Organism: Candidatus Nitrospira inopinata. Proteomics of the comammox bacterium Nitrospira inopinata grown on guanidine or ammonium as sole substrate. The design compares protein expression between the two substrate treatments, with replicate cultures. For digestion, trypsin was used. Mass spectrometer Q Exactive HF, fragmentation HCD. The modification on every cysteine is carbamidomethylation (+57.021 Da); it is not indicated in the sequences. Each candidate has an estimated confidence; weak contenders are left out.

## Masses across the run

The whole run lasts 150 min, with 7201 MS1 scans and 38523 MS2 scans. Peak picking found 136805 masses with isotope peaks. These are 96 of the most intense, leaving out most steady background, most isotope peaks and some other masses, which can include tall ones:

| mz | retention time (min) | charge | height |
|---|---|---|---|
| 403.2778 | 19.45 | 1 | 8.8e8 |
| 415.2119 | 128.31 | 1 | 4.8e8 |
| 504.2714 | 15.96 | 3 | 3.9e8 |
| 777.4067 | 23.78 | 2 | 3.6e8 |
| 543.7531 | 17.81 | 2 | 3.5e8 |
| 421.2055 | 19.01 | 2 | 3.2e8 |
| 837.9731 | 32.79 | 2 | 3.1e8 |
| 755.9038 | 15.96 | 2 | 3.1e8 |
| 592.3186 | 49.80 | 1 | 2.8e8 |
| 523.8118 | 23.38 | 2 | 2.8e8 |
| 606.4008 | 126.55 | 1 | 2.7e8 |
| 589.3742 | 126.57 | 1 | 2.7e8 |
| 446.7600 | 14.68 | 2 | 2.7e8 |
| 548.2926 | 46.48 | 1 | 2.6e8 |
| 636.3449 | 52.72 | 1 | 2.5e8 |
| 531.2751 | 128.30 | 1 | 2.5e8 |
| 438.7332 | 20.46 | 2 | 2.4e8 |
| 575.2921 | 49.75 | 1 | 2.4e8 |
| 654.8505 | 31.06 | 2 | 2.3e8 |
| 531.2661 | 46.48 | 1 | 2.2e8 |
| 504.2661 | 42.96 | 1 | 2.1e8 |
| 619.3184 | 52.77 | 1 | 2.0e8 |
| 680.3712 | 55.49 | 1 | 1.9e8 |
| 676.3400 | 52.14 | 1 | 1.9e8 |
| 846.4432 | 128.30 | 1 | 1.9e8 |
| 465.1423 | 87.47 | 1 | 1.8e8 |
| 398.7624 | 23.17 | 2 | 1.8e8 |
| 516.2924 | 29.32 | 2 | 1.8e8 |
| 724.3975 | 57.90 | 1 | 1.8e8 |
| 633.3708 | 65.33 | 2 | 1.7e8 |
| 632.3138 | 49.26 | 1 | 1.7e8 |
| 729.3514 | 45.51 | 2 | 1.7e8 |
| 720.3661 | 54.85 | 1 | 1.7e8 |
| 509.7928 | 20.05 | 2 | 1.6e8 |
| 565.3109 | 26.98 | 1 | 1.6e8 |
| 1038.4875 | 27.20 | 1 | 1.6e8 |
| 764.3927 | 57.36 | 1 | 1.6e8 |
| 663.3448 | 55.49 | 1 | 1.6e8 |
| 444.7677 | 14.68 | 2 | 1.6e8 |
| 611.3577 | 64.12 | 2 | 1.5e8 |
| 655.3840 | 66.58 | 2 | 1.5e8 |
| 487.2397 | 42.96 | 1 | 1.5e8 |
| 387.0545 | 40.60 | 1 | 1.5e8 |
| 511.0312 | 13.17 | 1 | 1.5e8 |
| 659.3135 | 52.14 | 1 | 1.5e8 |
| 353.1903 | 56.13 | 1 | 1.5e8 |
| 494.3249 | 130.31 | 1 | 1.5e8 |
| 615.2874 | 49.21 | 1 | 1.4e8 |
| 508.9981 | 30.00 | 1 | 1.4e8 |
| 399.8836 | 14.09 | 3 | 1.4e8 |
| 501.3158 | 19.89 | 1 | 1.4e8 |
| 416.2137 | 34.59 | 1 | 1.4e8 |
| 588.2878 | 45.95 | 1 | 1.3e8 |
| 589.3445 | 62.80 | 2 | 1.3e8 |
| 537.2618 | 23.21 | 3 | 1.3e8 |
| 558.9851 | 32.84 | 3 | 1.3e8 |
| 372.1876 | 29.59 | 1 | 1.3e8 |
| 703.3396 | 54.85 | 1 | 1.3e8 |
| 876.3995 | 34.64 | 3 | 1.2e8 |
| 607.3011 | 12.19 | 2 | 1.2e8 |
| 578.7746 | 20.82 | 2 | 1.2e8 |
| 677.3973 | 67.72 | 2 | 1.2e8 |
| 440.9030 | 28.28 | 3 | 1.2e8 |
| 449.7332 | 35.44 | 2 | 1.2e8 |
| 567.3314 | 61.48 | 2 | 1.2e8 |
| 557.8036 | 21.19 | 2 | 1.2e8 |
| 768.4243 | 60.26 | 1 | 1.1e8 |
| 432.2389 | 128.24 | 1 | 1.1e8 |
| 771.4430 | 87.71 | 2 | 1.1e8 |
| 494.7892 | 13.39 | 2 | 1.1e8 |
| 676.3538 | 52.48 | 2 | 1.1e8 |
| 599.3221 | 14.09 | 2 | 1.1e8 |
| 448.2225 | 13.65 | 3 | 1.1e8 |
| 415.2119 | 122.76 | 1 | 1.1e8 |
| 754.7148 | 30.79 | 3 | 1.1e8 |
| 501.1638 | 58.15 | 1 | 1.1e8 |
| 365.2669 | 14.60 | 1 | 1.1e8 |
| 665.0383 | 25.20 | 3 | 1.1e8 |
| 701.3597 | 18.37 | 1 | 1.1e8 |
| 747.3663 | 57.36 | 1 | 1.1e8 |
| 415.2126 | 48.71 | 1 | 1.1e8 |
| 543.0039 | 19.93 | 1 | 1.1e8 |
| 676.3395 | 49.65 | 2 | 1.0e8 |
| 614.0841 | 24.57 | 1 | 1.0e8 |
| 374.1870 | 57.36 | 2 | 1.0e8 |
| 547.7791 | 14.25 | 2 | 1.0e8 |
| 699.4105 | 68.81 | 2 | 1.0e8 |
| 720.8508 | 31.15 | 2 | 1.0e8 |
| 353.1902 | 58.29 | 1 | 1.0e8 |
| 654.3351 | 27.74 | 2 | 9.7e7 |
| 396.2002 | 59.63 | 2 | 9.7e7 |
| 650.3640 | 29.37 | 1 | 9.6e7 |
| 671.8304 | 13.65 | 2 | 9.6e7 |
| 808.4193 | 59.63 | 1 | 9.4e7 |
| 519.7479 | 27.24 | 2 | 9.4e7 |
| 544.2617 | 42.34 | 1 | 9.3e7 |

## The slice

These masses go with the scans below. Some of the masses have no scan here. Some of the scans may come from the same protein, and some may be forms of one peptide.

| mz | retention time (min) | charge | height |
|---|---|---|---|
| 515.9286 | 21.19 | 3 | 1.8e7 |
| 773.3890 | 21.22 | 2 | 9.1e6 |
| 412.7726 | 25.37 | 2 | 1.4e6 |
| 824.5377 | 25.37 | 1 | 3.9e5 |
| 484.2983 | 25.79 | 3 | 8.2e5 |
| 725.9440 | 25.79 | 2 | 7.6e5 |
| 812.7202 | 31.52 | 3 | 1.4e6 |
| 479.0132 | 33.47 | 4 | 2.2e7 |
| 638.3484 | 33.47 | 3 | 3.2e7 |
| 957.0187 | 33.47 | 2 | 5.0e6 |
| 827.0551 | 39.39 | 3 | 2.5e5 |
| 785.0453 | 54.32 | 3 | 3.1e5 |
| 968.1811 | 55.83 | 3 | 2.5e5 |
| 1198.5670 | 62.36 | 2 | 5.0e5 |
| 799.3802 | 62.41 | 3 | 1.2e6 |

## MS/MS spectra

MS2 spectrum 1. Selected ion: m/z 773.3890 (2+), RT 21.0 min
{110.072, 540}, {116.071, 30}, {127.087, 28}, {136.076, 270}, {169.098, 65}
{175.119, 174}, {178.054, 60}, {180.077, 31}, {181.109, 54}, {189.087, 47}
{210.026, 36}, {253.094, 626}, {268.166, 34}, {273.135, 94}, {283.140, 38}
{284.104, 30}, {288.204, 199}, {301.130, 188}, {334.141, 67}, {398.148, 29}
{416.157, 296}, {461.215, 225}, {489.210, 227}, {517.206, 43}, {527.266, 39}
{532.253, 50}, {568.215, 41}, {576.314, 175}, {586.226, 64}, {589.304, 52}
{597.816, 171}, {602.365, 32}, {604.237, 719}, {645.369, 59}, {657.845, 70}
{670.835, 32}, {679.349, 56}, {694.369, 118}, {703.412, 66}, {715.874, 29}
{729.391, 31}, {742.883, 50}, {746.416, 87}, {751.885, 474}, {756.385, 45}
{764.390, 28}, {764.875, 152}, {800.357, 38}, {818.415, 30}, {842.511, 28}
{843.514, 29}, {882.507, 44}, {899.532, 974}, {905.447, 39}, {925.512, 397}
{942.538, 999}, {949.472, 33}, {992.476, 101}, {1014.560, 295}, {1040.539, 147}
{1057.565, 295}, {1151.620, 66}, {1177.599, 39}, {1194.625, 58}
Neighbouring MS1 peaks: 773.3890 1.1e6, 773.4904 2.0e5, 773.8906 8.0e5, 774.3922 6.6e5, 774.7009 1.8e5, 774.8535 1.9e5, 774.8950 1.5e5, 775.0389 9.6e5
Marked peaks: 175.119 y1+, 288.204 y2+, 645.369 y5+, 746.416 y6+, 942.538 y8+, 1057.565 y9+, 1194.625 y10+, 597.816 y10++, 679.349 y11++, 189.087 b2+, 489.210 b4+, 604.237 b5+, 800.357 b7+, 729.391 y6-NH3+, 925.512 y8-NH3+, 1040.539 y9-NH3+, 1177.599 y10-NH3+, 589.304 y10-NH3++, 670.835 y11-NH3++, 334.141 b3-H2O+, 586.226 b5-H2O+, 461.215 a4+, 764.390 p-H2O++, 764.875 p-NH3++, 253.094 internal-HD, 273.135 internal-YH-CO, 301.130 internal-YH, 416.157 internal-YHD, 517.206 internal-TYHD, 110.072 immonium H, 136.076 immonium Y
Potential peptides:
- STYHDPVTGK(carb)EIR (high)

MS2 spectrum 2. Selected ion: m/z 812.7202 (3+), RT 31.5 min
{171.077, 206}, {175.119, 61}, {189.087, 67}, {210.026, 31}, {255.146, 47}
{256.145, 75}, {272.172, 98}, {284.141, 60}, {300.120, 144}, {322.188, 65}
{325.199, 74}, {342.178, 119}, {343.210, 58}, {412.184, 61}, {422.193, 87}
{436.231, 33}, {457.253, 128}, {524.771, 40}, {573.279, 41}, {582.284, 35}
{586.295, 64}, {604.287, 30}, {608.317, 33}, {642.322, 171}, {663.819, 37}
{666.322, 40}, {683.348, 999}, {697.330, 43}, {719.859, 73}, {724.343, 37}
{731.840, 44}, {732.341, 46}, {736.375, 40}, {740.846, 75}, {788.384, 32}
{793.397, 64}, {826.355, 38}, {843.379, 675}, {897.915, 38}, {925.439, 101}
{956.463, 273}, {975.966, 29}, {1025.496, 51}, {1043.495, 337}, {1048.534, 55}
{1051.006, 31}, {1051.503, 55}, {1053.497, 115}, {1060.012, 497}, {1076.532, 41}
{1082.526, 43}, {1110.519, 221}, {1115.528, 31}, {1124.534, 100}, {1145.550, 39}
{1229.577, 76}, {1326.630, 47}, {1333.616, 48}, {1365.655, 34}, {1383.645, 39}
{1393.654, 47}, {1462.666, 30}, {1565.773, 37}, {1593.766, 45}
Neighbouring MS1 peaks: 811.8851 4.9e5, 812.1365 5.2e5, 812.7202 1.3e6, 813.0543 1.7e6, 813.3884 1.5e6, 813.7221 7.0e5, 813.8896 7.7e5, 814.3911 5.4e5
Marked peaks: 175.119 y1+, 272.172 y2+, 343.210 y3+, 457.253 y4+, 586.295 y5+, 683.348 y6+, 342.178 y6++, 843.379 y7+, 422.193 y7++, 956.463 y8+, 1043.495 y9+, 1229.577 y10+, 1326.630 y11+, 663.819 y11++, 1383.645 y12+, 897.915 y16++, 975.966 y17++, 1060.012 y19++, 1124.534 y20++, 189.087 b2+, 642.322 b6+, 925.439 b9+, 1053.497 b10+, 1110.519 b11+, 604.287 b12++, 1393.654 b13+, 697.330 b13++, 740.846 b14++, 1593.766 b15+, 255.146 y2-NH3+, 325.199 y3-H2O+, 666.322 y6-NH3+, 826.355 y7-NH3+, 1051.006 y19-H2O++, 1051.503 y19-NH3++, 1115.528 y20-H2O++, 171.077 b2-H2O+, 300.120 b3-H2O+, 1462.666 b14-H2O+, 731.840 b14-H2O++, 788.384 b15-H2O++, 1025.496 a10+, 1082.526 a11+, 1365.655 a13+, 1565.773 a15+, 256.145 internal-PW-CO, 284.141 internal-PW, 412.184 internal-PGEQ, 608.317 internal-PARPGE, 732.341 b14-H2O++ 13C
Potential peptides:
- STEPARPGEQGPWSLCPENAPR (very high)

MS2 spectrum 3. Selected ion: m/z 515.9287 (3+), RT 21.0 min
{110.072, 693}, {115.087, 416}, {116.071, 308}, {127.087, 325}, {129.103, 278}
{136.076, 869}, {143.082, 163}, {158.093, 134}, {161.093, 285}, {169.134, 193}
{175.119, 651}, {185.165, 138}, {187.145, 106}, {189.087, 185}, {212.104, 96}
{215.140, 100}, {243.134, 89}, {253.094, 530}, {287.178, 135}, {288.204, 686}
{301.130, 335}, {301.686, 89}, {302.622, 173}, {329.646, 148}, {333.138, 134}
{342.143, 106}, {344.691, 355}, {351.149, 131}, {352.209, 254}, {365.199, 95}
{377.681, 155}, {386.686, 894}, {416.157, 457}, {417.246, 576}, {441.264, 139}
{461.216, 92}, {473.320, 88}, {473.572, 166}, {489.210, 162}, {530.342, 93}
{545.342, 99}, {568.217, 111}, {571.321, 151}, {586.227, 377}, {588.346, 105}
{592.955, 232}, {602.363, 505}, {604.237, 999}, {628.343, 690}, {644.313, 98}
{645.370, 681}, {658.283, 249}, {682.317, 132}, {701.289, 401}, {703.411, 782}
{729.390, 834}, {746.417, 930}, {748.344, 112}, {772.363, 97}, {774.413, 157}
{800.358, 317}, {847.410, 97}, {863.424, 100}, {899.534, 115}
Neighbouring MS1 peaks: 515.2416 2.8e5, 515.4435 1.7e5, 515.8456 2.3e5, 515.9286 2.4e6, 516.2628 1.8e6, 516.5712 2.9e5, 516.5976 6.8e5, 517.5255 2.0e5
The same neutral mass as scan 1, in a different charge state and at about the same time. Shared peaks include scan 1's b2+, b4+, b5+, b7+, y1+, y2+, y5+ and y6+.
Marked peaks: 175.119 y1+, 288.204 y2+, 417.246 y3+, 588.346 y4+, 645.370 y5+, 746.417 y6+, 189.087 b2+, 489.210 b4+, 604.237 b5+, 302.622 b5++, 701.289 b6+, 351.149 b6++, 800.358 b7+, 158.093 y1-NH3+, 571.321 y4-NH3+, 628.343 y5-NH3+, 729.390 y6-NH3+, 365.199 y6-NH3++, 586.227 b5-H2O+, 342.143 b6-H2O++, 161.093 a2+, 461.216 a4+, 772.363 a7+, 215.140 internal-EI-CO, 243.134 internal-EI, 253.094 internal-HD, 301.130 internal-YH, 416.157 internal-YHD, 110.072 immonium H, 136.076 immonium Y
Potential peptides:
- STYHDPVTGK(carb)EIR (high)

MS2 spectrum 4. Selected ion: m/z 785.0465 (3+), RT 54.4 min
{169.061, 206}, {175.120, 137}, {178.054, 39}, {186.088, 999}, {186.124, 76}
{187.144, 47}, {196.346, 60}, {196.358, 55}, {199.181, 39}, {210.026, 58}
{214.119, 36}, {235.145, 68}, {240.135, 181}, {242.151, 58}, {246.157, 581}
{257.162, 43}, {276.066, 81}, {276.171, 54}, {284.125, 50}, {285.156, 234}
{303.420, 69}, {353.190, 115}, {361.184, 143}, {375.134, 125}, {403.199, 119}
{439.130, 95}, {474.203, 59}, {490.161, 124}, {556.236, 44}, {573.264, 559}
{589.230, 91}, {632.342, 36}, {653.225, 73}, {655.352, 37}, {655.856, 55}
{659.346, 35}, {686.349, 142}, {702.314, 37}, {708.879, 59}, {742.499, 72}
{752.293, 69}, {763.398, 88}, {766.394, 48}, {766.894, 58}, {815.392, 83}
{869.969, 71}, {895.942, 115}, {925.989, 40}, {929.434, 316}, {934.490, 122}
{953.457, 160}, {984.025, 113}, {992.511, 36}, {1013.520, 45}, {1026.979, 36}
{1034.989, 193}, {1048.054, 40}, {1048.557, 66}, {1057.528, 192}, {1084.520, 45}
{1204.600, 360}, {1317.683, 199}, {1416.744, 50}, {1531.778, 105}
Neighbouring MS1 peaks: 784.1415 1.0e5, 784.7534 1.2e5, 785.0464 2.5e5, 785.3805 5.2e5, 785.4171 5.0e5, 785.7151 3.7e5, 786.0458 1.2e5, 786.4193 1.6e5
Marked peaks: 175.120 y1+, 246.157 y2+, 361.184 y3+, 573.264 y5+, 686.349 y6+, 815.392 y7+, 929.434 y8+, 1057.528 y9+, 1204.600 y10+, 1317.683 y11+, 659.346 y11++, 1416.744 y12+, 708.879 y12++, 1531.778 y13+, 766.394 y13++, 895.942 y15++, 953.457 y16++, 1034.989 y17++, 1084.520 y18++, 186.088 b2+, 285.156 b3+, 556.236 y5-NH3+, 169.061 b2-NH3+, 257.162 a3+, 186.124 internal-NV-CO, 214.119 internal-NV, 276.066 internal-DC, 276.171 internal-FK, 375.134 internal-DCV, 439.130 internal-YDC, 474.203 internal-CVDV, 490.161 internal-DCVD, 766.894 y13++ 13C
Potential peptides:
- ANVYDCVDVIFKNEIPDDAR (very high)

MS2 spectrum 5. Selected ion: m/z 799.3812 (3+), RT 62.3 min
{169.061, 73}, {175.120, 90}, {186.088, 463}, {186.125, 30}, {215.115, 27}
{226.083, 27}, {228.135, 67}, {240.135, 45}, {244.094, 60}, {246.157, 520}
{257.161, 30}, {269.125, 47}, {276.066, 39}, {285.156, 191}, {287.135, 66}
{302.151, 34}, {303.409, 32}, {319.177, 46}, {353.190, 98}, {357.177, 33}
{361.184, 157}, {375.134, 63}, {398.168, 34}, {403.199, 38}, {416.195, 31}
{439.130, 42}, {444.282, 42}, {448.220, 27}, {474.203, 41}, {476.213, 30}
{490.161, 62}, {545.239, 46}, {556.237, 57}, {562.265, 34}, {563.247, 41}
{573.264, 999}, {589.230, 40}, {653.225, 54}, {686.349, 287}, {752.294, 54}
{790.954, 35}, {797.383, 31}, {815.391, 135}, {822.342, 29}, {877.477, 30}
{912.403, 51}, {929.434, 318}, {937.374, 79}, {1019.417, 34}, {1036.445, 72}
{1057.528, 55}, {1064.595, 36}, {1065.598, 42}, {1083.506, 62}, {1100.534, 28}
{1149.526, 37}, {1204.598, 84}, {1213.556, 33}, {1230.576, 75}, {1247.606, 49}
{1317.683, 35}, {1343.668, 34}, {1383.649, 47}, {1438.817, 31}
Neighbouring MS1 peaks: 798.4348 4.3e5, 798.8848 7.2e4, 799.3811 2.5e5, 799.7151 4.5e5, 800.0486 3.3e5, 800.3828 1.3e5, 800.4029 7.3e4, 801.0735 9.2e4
Relative to scan 4, the neutral mass is about 43.00 Da heavier. The peaks in common include that scan's b3+, y1+, y2+, y3+, y5+, y6+, y7+ and y8+. Shifted by that mass: that scan's y9+ to 1100.534, y10+ to 1247.606.
Marked peaks: 175.120 y1+, 246.157 y2+, 361.184 y3+, 476.213 y4+, 573.264 y5+, 287.135 y5++, 686.349 y6+, 815.391 y7+, 929.434 y8+, 1100.534 y9+, 1247.606 y10+, 186.088 b2+, 285.156 b3+, 448.220 b4+, 563.247 b5+, 822.342 b7+, 937.374 b8+, 1036.445 b9+, 1149.526 b10+, 556.237 y5-NH3+, 797.383 y7-H2O+, 912.403 y8-NH3+, 1083.506 y9-NH3+, 1230.576 y10-NH3+, 1343.668 y11-NH3+, 169.061 b2-NH3+, 545.239 b5-H2O+, 1019.417 b9-NH3+, 257.161 a3+, 226.083 internal-NE-H2O, 244.094 internal-NE, 276.066 internal-DC, 319.177 internal-FK(carb), 357.177 internal-NEI, 375.134 internal-DCV, 439.130 internal-YDC, 474.203 internal-CVDV, 490.161 internal-DCVD, 562.265 internal-FK(carb)NE
Potential peptides:
- ANVYDCVDVIFK(carb)NEIPDDAR (high)

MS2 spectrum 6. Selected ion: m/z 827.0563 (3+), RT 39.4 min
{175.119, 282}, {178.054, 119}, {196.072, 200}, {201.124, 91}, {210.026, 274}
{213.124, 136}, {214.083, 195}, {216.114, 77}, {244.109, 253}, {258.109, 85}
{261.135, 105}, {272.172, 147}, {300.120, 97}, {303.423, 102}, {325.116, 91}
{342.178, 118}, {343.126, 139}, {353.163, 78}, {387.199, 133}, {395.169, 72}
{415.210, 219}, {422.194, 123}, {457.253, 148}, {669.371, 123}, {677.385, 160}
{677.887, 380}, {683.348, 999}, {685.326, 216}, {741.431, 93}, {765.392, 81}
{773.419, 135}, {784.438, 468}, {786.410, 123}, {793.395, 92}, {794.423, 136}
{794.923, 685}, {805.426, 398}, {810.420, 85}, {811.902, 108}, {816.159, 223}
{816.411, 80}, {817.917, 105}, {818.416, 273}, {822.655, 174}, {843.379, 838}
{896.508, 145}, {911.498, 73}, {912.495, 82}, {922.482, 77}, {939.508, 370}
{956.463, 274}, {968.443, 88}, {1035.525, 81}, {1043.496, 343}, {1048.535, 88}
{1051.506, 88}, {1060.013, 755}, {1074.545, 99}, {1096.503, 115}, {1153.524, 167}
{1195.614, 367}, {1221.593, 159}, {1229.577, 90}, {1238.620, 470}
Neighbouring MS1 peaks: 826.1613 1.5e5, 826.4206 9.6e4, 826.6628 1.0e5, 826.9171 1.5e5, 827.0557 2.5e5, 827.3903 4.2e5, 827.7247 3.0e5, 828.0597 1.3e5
Relative to scan 2, the neutral mass is about 43.01 Da heavier. The peaks in common include that scan's y6+, y6++, y7+, y7++, y8+, y9+, y10+ and y19++. Moved by the same mass: that scan's b6+ to 685.326, b9+ to 968.443, b10+ to 1096.503, b11+ to 1153.524.
Marked peaks: 175.119 y1+, 272.172 y2+, 457.253 y4+, 683.348 y6+, 342.178 y6++, 843.379 y7+, 422.194 y7++, 956.463 y8+, 1043.496 y9+, 1229.577 y10+, 1060.013 y19++, 685.326 b6+, 968.443 b9+, 1096.503 b10+, 1153.524 b11+, 1051.506 y19-NH3++, 214.083 b2-H2O+, 343.126 b3-H2O+
Potential peptides:
- (carb)-STEPARPGEQGPWSLCPENAPR (moderate)

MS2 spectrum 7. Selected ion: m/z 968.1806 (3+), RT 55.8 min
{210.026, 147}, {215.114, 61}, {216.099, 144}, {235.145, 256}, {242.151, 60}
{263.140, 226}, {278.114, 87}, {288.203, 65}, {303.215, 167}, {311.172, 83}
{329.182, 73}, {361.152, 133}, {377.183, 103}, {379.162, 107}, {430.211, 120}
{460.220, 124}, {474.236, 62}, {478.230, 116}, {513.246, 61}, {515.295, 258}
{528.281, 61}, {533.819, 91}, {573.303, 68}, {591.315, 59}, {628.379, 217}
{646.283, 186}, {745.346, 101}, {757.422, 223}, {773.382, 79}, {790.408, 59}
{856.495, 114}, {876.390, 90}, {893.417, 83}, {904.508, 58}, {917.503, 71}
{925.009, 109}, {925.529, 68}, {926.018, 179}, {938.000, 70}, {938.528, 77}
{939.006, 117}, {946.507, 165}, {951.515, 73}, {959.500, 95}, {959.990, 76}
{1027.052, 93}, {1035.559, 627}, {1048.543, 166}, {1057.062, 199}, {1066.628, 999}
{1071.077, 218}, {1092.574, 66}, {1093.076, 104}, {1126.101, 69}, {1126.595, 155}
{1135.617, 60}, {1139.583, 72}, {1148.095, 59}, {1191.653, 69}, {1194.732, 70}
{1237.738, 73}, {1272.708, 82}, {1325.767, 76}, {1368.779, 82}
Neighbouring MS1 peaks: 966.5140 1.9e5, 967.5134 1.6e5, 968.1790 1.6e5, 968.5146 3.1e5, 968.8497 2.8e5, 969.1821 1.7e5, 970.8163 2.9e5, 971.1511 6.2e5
Marked peaks: 303.215 y2+, 515.295 y4+, 628.379 y5+, 757.422 y6+, 856.495 y7+, 1066.628 y9+, 533.819 y9++, 1237.738 y10+, 1368.779 y11+, 1057.062 y18++, 1092.574 y19++, 263.140 b2+, 377.183 b3+, 478.230 b4+, 591.315 b5+, 790.408 b7+, 1048.543 y18-NH3++, 1148.095 y20-NH3++, 460.220 b4-H2O+, 573.303 b5-H2O+, 773.382 b7-NH3+, 235.145 a2+, 216.099 internal-NT, 242.151 internal-LQ, 278.114 internal-YN, 311.172 internal-NTL-H2O, 329.182 internal-NTL, 361.152 internal-YNT-H2O, 379.162 internal-YNT, 430.211 internal-PGFQ, 646.283 internal-PGFQTD, 1093.076 y19++ 13C
Potential peptides:
- VYNTLQAPGFQTDVMK(carb)PLVELPDRK (moderate)

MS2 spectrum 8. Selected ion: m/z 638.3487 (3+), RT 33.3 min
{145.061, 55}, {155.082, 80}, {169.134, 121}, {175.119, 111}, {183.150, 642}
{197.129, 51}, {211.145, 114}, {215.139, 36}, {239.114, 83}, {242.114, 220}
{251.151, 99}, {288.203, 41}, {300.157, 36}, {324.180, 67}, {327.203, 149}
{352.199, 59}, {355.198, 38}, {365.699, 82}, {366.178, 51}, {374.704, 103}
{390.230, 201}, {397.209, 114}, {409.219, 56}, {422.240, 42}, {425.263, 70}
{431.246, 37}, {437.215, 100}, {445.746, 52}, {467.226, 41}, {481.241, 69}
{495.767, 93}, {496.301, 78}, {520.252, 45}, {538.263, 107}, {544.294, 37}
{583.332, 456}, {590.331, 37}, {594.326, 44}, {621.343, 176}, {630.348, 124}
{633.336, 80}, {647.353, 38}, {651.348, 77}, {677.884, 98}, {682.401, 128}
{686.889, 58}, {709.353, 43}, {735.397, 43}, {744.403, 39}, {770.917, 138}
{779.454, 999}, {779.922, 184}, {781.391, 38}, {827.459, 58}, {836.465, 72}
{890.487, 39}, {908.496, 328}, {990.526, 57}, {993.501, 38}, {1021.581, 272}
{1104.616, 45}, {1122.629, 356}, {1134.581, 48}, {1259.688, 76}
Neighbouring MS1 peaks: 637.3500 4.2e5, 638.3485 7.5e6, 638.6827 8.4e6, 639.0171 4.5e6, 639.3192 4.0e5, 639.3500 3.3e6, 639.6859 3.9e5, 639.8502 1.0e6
Marked peaks: 175.119 y1+, 288.203 y2+, 425.263 y3+, 496.301 y4+, 583.332 y5+, 682.401 y6+, 779.454 y7+, 390.230 y7++, 908.496 y8+, 1021.581 y9+, 1122.629 y10+, 1259.688 y11+, 630.348 y11++, 686.889 y12++, 744.403 y13++, 779.922 y14++, 836.465 y15++, 590.331 y16+++, 145.061 b2+, 242.114 b3+, 355.198 b4+, 1134.581 b11+, 890.487 y8-H2O+, 445.746 y8-H2O++, 1104.616 y10-H2O+, 621.343 y11-H2O++, 677.884 y12-H2O++, 735.397 y13-H2O++, 770.917 y14-H2O++, 827.459 y15-H2O++, 327.203 a4+, 155.082 internal-GP, 169.134 internal-PV-CO, 183.150 internal-PI-CO, 197.129 internal-PV, 211.145 internal-PI, 215.139 internal-TL, 239.114 internal-HT, 251.151 internal-IH, 300.157 internal-IAD, 352.199 internal-IHT, 366.178 internal-DIH, 397.209 internal-PIAD, 409.219 internal-SAHI, 437.215 internal-ADIH, 467.226 internal-DIHT, 481.241 internal-HTLE, 647.353 internal-PIADIH
Potential peptides:
- SGPIADIHTLEPVSAHIR (very high)

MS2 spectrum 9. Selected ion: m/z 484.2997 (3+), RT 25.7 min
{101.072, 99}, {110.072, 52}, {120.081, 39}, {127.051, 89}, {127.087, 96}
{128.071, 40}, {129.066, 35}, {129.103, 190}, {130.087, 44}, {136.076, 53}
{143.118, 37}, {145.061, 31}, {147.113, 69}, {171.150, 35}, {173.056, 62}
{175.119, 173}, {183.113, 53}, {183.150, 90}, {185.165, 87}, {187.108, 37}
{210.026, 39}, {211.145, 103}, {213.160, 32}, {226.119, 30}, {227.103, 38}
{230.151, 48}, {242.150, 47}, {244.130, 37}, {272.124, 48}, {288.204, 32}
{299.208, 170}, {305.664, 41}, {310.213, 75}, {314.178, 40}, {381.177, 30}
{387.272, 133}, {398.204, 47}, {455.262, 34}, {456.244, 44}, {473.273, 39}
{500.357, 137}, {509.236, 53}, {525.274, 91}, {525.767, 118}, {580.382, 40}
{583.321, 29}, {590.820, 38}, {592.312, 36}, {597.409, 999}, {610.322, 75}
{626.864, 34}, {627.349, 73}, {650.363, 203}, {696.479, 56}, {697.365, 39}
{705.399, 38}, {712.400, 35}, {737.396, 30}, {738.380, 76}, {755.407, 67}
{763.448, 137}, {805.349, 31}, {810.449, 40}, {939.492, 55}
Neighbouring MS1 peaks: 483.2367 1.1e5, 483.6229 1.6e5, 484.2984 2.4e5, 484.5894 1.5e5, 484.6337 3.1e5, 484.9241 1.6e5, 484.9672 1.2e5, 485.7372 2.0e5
Marked peaks: 175.119 y1+, 288.204 y2+, 387.272 y3+, 500.357 y4+, 597.409 y5+, 299.208 y5++, 696.479 y6+, 230.151 b2+, 456.244 b4+, 627.349 b5+, 314.178 b5++, 755.407 b6+, 580.382 y5-NH3+, 610.322 b5-NH3+, 305.664 b5-NH3++, 737.396 b6-H2O+, 738.380 b6-NH3+, 183.150 internal-PL-CO, 185.165 internal-LV-CO, 211.145 internal-PL, 213.160 internal-LV, 227.103 internal-PE, 310.213 internal-VPL, 398.204 internal-PEK(carb), 101.072 immonium Q
Potential peptides:
- KTPEK(carb)QVPLVIR (high)

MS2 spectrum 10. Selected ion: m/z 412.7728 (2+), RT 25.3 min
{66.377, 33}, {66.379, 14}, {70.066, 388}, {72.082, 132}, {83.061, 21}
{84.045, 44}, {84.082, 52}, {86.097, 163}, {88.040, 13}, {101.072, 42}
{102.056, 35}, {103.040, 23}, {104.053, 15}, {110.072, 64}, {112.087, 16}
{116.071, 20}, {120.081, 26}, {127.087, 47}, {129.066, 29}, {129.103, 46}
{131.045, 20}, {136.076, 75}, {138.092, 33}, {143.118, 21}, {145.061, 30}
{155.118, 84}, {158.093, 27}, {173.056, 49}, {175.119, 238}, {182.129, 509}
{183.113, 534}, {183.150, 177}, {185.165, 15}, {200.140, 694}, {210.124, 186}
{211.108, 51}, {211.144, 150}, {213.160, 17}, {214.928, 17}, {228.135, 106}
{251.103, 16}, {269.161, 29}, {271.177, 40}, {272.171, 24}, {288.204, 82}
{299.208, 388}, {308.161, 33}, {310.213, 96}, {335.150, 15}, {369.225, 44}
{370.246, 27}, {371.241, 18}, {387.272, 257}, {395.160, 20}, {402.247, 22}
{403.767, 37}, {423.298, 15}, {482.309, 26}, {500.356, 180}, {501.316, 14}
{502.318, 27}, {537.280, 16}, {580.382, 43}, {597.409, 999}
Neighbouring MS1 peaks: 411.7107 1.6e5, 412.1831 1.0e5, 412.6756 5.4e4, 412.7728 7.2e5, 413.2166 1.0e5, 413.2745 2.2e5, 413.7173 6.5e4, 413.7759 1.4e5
Against scan 9, this peptide measures about 626.35 Da lighter. Shared peaks include scan 9's y1+, y2+, y3+, y4+, y5+ and y5++.
Marked peaks: 175.119 y1+, 288.204 y2+, 387.272 y3+, 500.356 y4+, 597.409 y5+, 299.208 y5++, 228.135 b2+, 158.093 y1-NH3+, 271.177 y2-NH3+, 370.246 y3-NH3+, 580.382 y5-NH3+, 210.124 b2-H2O+, 211.108 b2-NH3+, 308.161 b3-NH3+, 101.072 a1+, 200.140 a2+, 403.767 p-H2O++, 183.150 internal-PL-CO, 185.165 internal-LV-CO, 211.144 internal-PL, 213.160 internal-LV, 310.213 internal-VPL, 423.298 internal-PLVI, 70.066 immonium P, 72.082 immonium V, 84.045 immonium Q-NH3, 86.097 immonium L/I, 112.087 immonium R-NH3
Potential peptides:
- QVPLVIR (very high)

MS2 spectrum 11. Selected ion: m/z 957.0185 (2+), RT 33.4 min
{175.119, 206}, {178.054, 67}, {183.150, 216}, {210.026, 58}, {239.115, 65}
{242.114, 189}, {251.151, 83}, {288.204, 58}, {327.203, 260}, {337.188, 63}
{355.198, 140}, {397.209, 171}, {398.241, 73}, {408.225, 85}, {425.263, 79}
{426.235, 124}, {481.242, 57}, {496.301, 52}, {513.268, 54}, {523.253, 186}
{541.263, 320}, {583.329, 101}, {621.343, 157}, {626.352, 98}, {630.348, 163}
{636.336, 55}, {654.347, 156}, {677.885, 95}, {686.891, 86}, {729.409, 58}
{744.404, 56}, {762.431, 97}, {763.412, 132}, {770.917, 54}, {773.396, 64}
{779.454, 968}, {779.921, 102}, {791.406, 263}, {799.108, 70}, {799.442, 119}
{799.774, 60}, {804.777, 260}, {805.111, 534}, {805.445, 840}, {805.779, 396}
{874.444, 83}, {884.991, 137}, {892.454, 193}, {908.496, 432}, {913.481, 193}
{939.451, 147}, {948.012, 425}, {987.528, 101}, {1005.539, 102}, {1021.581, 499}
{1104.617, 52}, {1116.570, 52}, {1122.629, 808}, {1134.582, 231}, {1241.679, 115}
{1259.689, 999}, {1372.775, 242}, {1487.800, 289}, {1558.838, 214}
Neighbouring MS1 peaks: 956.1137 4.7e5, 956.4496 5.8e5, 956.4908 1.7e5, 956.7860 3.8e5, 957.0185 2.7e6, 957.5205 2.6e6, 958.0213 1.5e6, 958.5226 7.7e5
The same neutral mass as scan 8, in a different charge state and at about the same time. Recurring here: scan 8's y8+, y9+, y10+, y11+, y11++, y12++, y13++ and y14++.
Marked peaks: 175.119 y1+, 288.204 y2+, 425.263 y3+, 496.301 y4+, 583.329 y5+, 779.454 y7+, 908.496 y8+, 1021.581 y9+, 1122.629 y10+, 1259.689 y11+, 630.348 y11++, 1372.775 y12+, 686.891 y12++, 1487.800 y13+, 744.404 y13++, 1558.838 y14+, 779.921 y14++, 884.991 y16++, 242.114 b3+, 355.198 b4+, 426.235 b5+, 541.263 b6+, 654.347 b7+, 791.406 b8+, 892.454 b9+, 1005.539 b10+, 1134.582 b11+, 762.431 y7-NH3+, 1104.617 y10-H2O+, 1241.679 y11-H2O+, 621.343 y11-H2O++, 677.885 y12-H2O++, 770.917 y14-H2O++, 337.188 b4-H2O+, 408.225 b5-H2O+, 523.253 b6-H2O+, 636.336 b7-H2O+, 773.396 b8-H2O+, 874.444 b9-H2O+, 987.528 b10-H2O+, 1116.570 b11-H2O+, 327.203 a4+, 398.241 a5+, 513.268 a6+, 626.352 a7+, 763.412 a8+, 948.012 p-H2O++, 239.115 internal-HT, 251.151 internal-IH, 397.209 internal-PIAD, 481.242 internal-HTLE
Potential peptides:
- SGPIADIHTLEPVSAHIR (very high)

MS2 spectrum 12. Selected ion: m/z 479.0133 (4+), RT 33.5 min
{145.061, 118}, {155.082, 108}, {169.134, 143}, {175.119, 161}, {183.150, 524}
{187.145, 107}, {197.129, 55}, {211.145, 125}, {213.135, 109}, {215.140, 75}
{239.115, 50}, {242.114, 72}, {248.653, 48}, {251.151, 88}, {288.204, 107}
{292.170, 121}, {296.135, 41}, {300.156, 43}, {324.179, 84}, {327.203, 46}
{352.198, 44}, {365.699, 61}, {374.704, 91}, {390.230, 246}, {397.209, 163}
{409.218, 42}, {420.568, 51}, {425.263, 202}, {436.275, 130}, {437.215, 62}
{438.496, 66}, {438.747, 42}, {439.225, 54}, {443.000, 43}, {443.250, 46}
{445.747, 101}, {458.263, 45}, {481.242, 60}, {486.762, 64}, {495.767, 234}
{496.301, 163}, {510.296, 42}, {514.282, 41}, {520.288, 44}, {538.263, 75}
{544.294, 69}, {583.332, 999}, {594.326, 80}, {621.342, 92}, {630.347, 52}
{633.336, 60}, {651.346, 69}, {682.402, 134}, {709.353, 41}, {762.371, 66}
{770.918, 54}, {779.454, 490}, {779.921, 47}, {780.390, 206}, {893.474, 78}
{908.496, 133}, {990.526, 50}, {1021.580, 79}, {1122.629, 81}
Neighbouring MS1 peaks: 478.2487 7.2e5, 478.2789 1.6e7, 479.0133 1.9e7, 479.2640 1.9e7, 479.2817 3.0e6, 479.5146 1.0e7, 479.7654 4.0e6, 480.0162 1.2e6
Same neutral mass as scan 8, in a different charge state and at about the same time. Shared peaks include scan 8's y6+, y7+, y7++, y8+, y9+, y10+, y11++ and y14++.
Marked peaks: 175.119 y1+, 288.204 y2+, 425.263 y3+, 213.135 y3++, 496.301 y4+, 248.653 y4++, 583.332 y5+, 292.170 y5++, 682.402 y6+, 779.454 y7+, 390.230 y7++, 908.496 y8+, 1021.580 y9+, 1122.629 y10+, 630.347 y11++, 420.568 y11+++, 458.263 y12+++, 779.921 y14++, 520.288 y14+++, 443.000 y16++++, 145.061 b2+, 242.114 b3+, 445.747 y8-H2O++, 621.342 y11-H2O++, 770.918 y14-H2O++, 155.082 internal-GP, 169.134 internal-PV-CO, 183.150 internal-PI-CO, 187.145 internal-TL-CO, 197.129 internal-PV, 211.145 internal-PI, 215.140 internal-TL, 239.115 internal-HT, 251.151 internal-IH, 296.135 internal-SAH, 300.156 internal-IAD, 352.198 internal-IHT, 397.209 internal-PIAD, 409.218 internal-SAHI, 437.215 internal-ADIH, 481.242 internal-HTLE, 510.296 internal-PIADI, 443.250 y16++++ 13C
Potential peptides:
- SGPIADIHTLEPVSAHIR (very high)

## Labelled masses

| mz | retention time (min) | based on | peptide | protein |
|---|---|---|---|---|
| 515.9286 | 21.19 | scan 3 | STYHDPVTGK(carb)EIR | Plastocyanin-like domain-containing protein (A0A0S4KVS0) |
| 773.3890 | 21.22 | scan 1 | STYHDPVTGK(carb)EIR | Plastocyanin-like domain-containing protein (A0A0S4KVS0) |
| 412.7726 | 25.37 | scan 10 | QVPLVIR | Plastocyanin-like domain-containing protein (A0A0S4KVS0) |
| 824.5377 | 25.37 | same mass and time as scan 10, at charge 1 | QVPLVIR | Plastocyanin-like domain-containing protein (A0A0S4KVS0) |
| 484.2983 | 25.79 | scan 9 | KTPEK(carb)QVPLVIR | Plastocyanin-like domain-containing protein (A0A0S4KVS0) |
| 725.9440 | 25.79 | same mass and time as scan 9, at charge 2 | KTPEK(carb)QVPLVIR | Plastocyanin-like domain-containing protein (A0A0S4KVS0) |
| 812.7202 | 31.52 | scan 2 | STEPARPGEQGPWSLCPENAPR | Plastocyanin-like domain-containing protein (A0A0S4KVS0) |
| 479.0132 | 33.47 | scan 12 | SGPIADIHTLEPVSAHIR | Plastocyanin-like domain-containing protein (A0A0S4KVS0) |
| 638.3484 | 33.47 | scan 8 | SGPIADIHTLEPVSAHIR | Plastocyanin-like domain-containing protein (A0A0S4KVS0) |
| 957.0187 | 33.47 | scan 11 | SGPIADIHTLEPVSAHIR | Plastocyanin-like domain-containing protein (A0A0S4KVS0) |
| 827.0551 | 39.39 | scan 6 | (carb)-STEPARPGEQGPWSLCPENAPR (uncertain) | Plastocyanin-like domain-containing protein (A0A0S4KVS0), if the peptide is right |
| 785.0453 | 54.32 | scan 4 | ANVYDCVDVIFKNEIPDDAR | Plastocyanin-like domain-containing protein (A0A0S4KVS0) |
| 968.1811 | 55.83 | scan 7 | VYNTLQAPGFQTDVMK(carb)PLVELPDRK (uncertain) | Plastocyanin-like domain-containing protein (A0A0S4KVS0), if the peptide is right |
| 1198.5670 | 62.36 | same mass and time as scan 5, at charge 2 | ANVYDCVDVIFK(carb)NEIPDDAR | Plastocyanin-like domain-containing protein (A0A0S4KVS0) |
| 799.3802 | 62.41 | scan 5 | ANVYDCVDVIFK(carb)NEIPDDAR | Plastocyanin-like domain-containing protein (A0A0S4KVS0) |

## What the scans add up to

- Scans 1, 2, 3, 4, 5, 8, 9, 10, 11 and 12: 6 peptides of Plastocyanin-like domain-containing protein (NITINOP_0723, A0A0S4KVS0, Candidatus Nitrospira). These scans cover residues 676-697, 740-771 and 937-967 of its 1577 residues. Scans 6 and 7 may belong here too.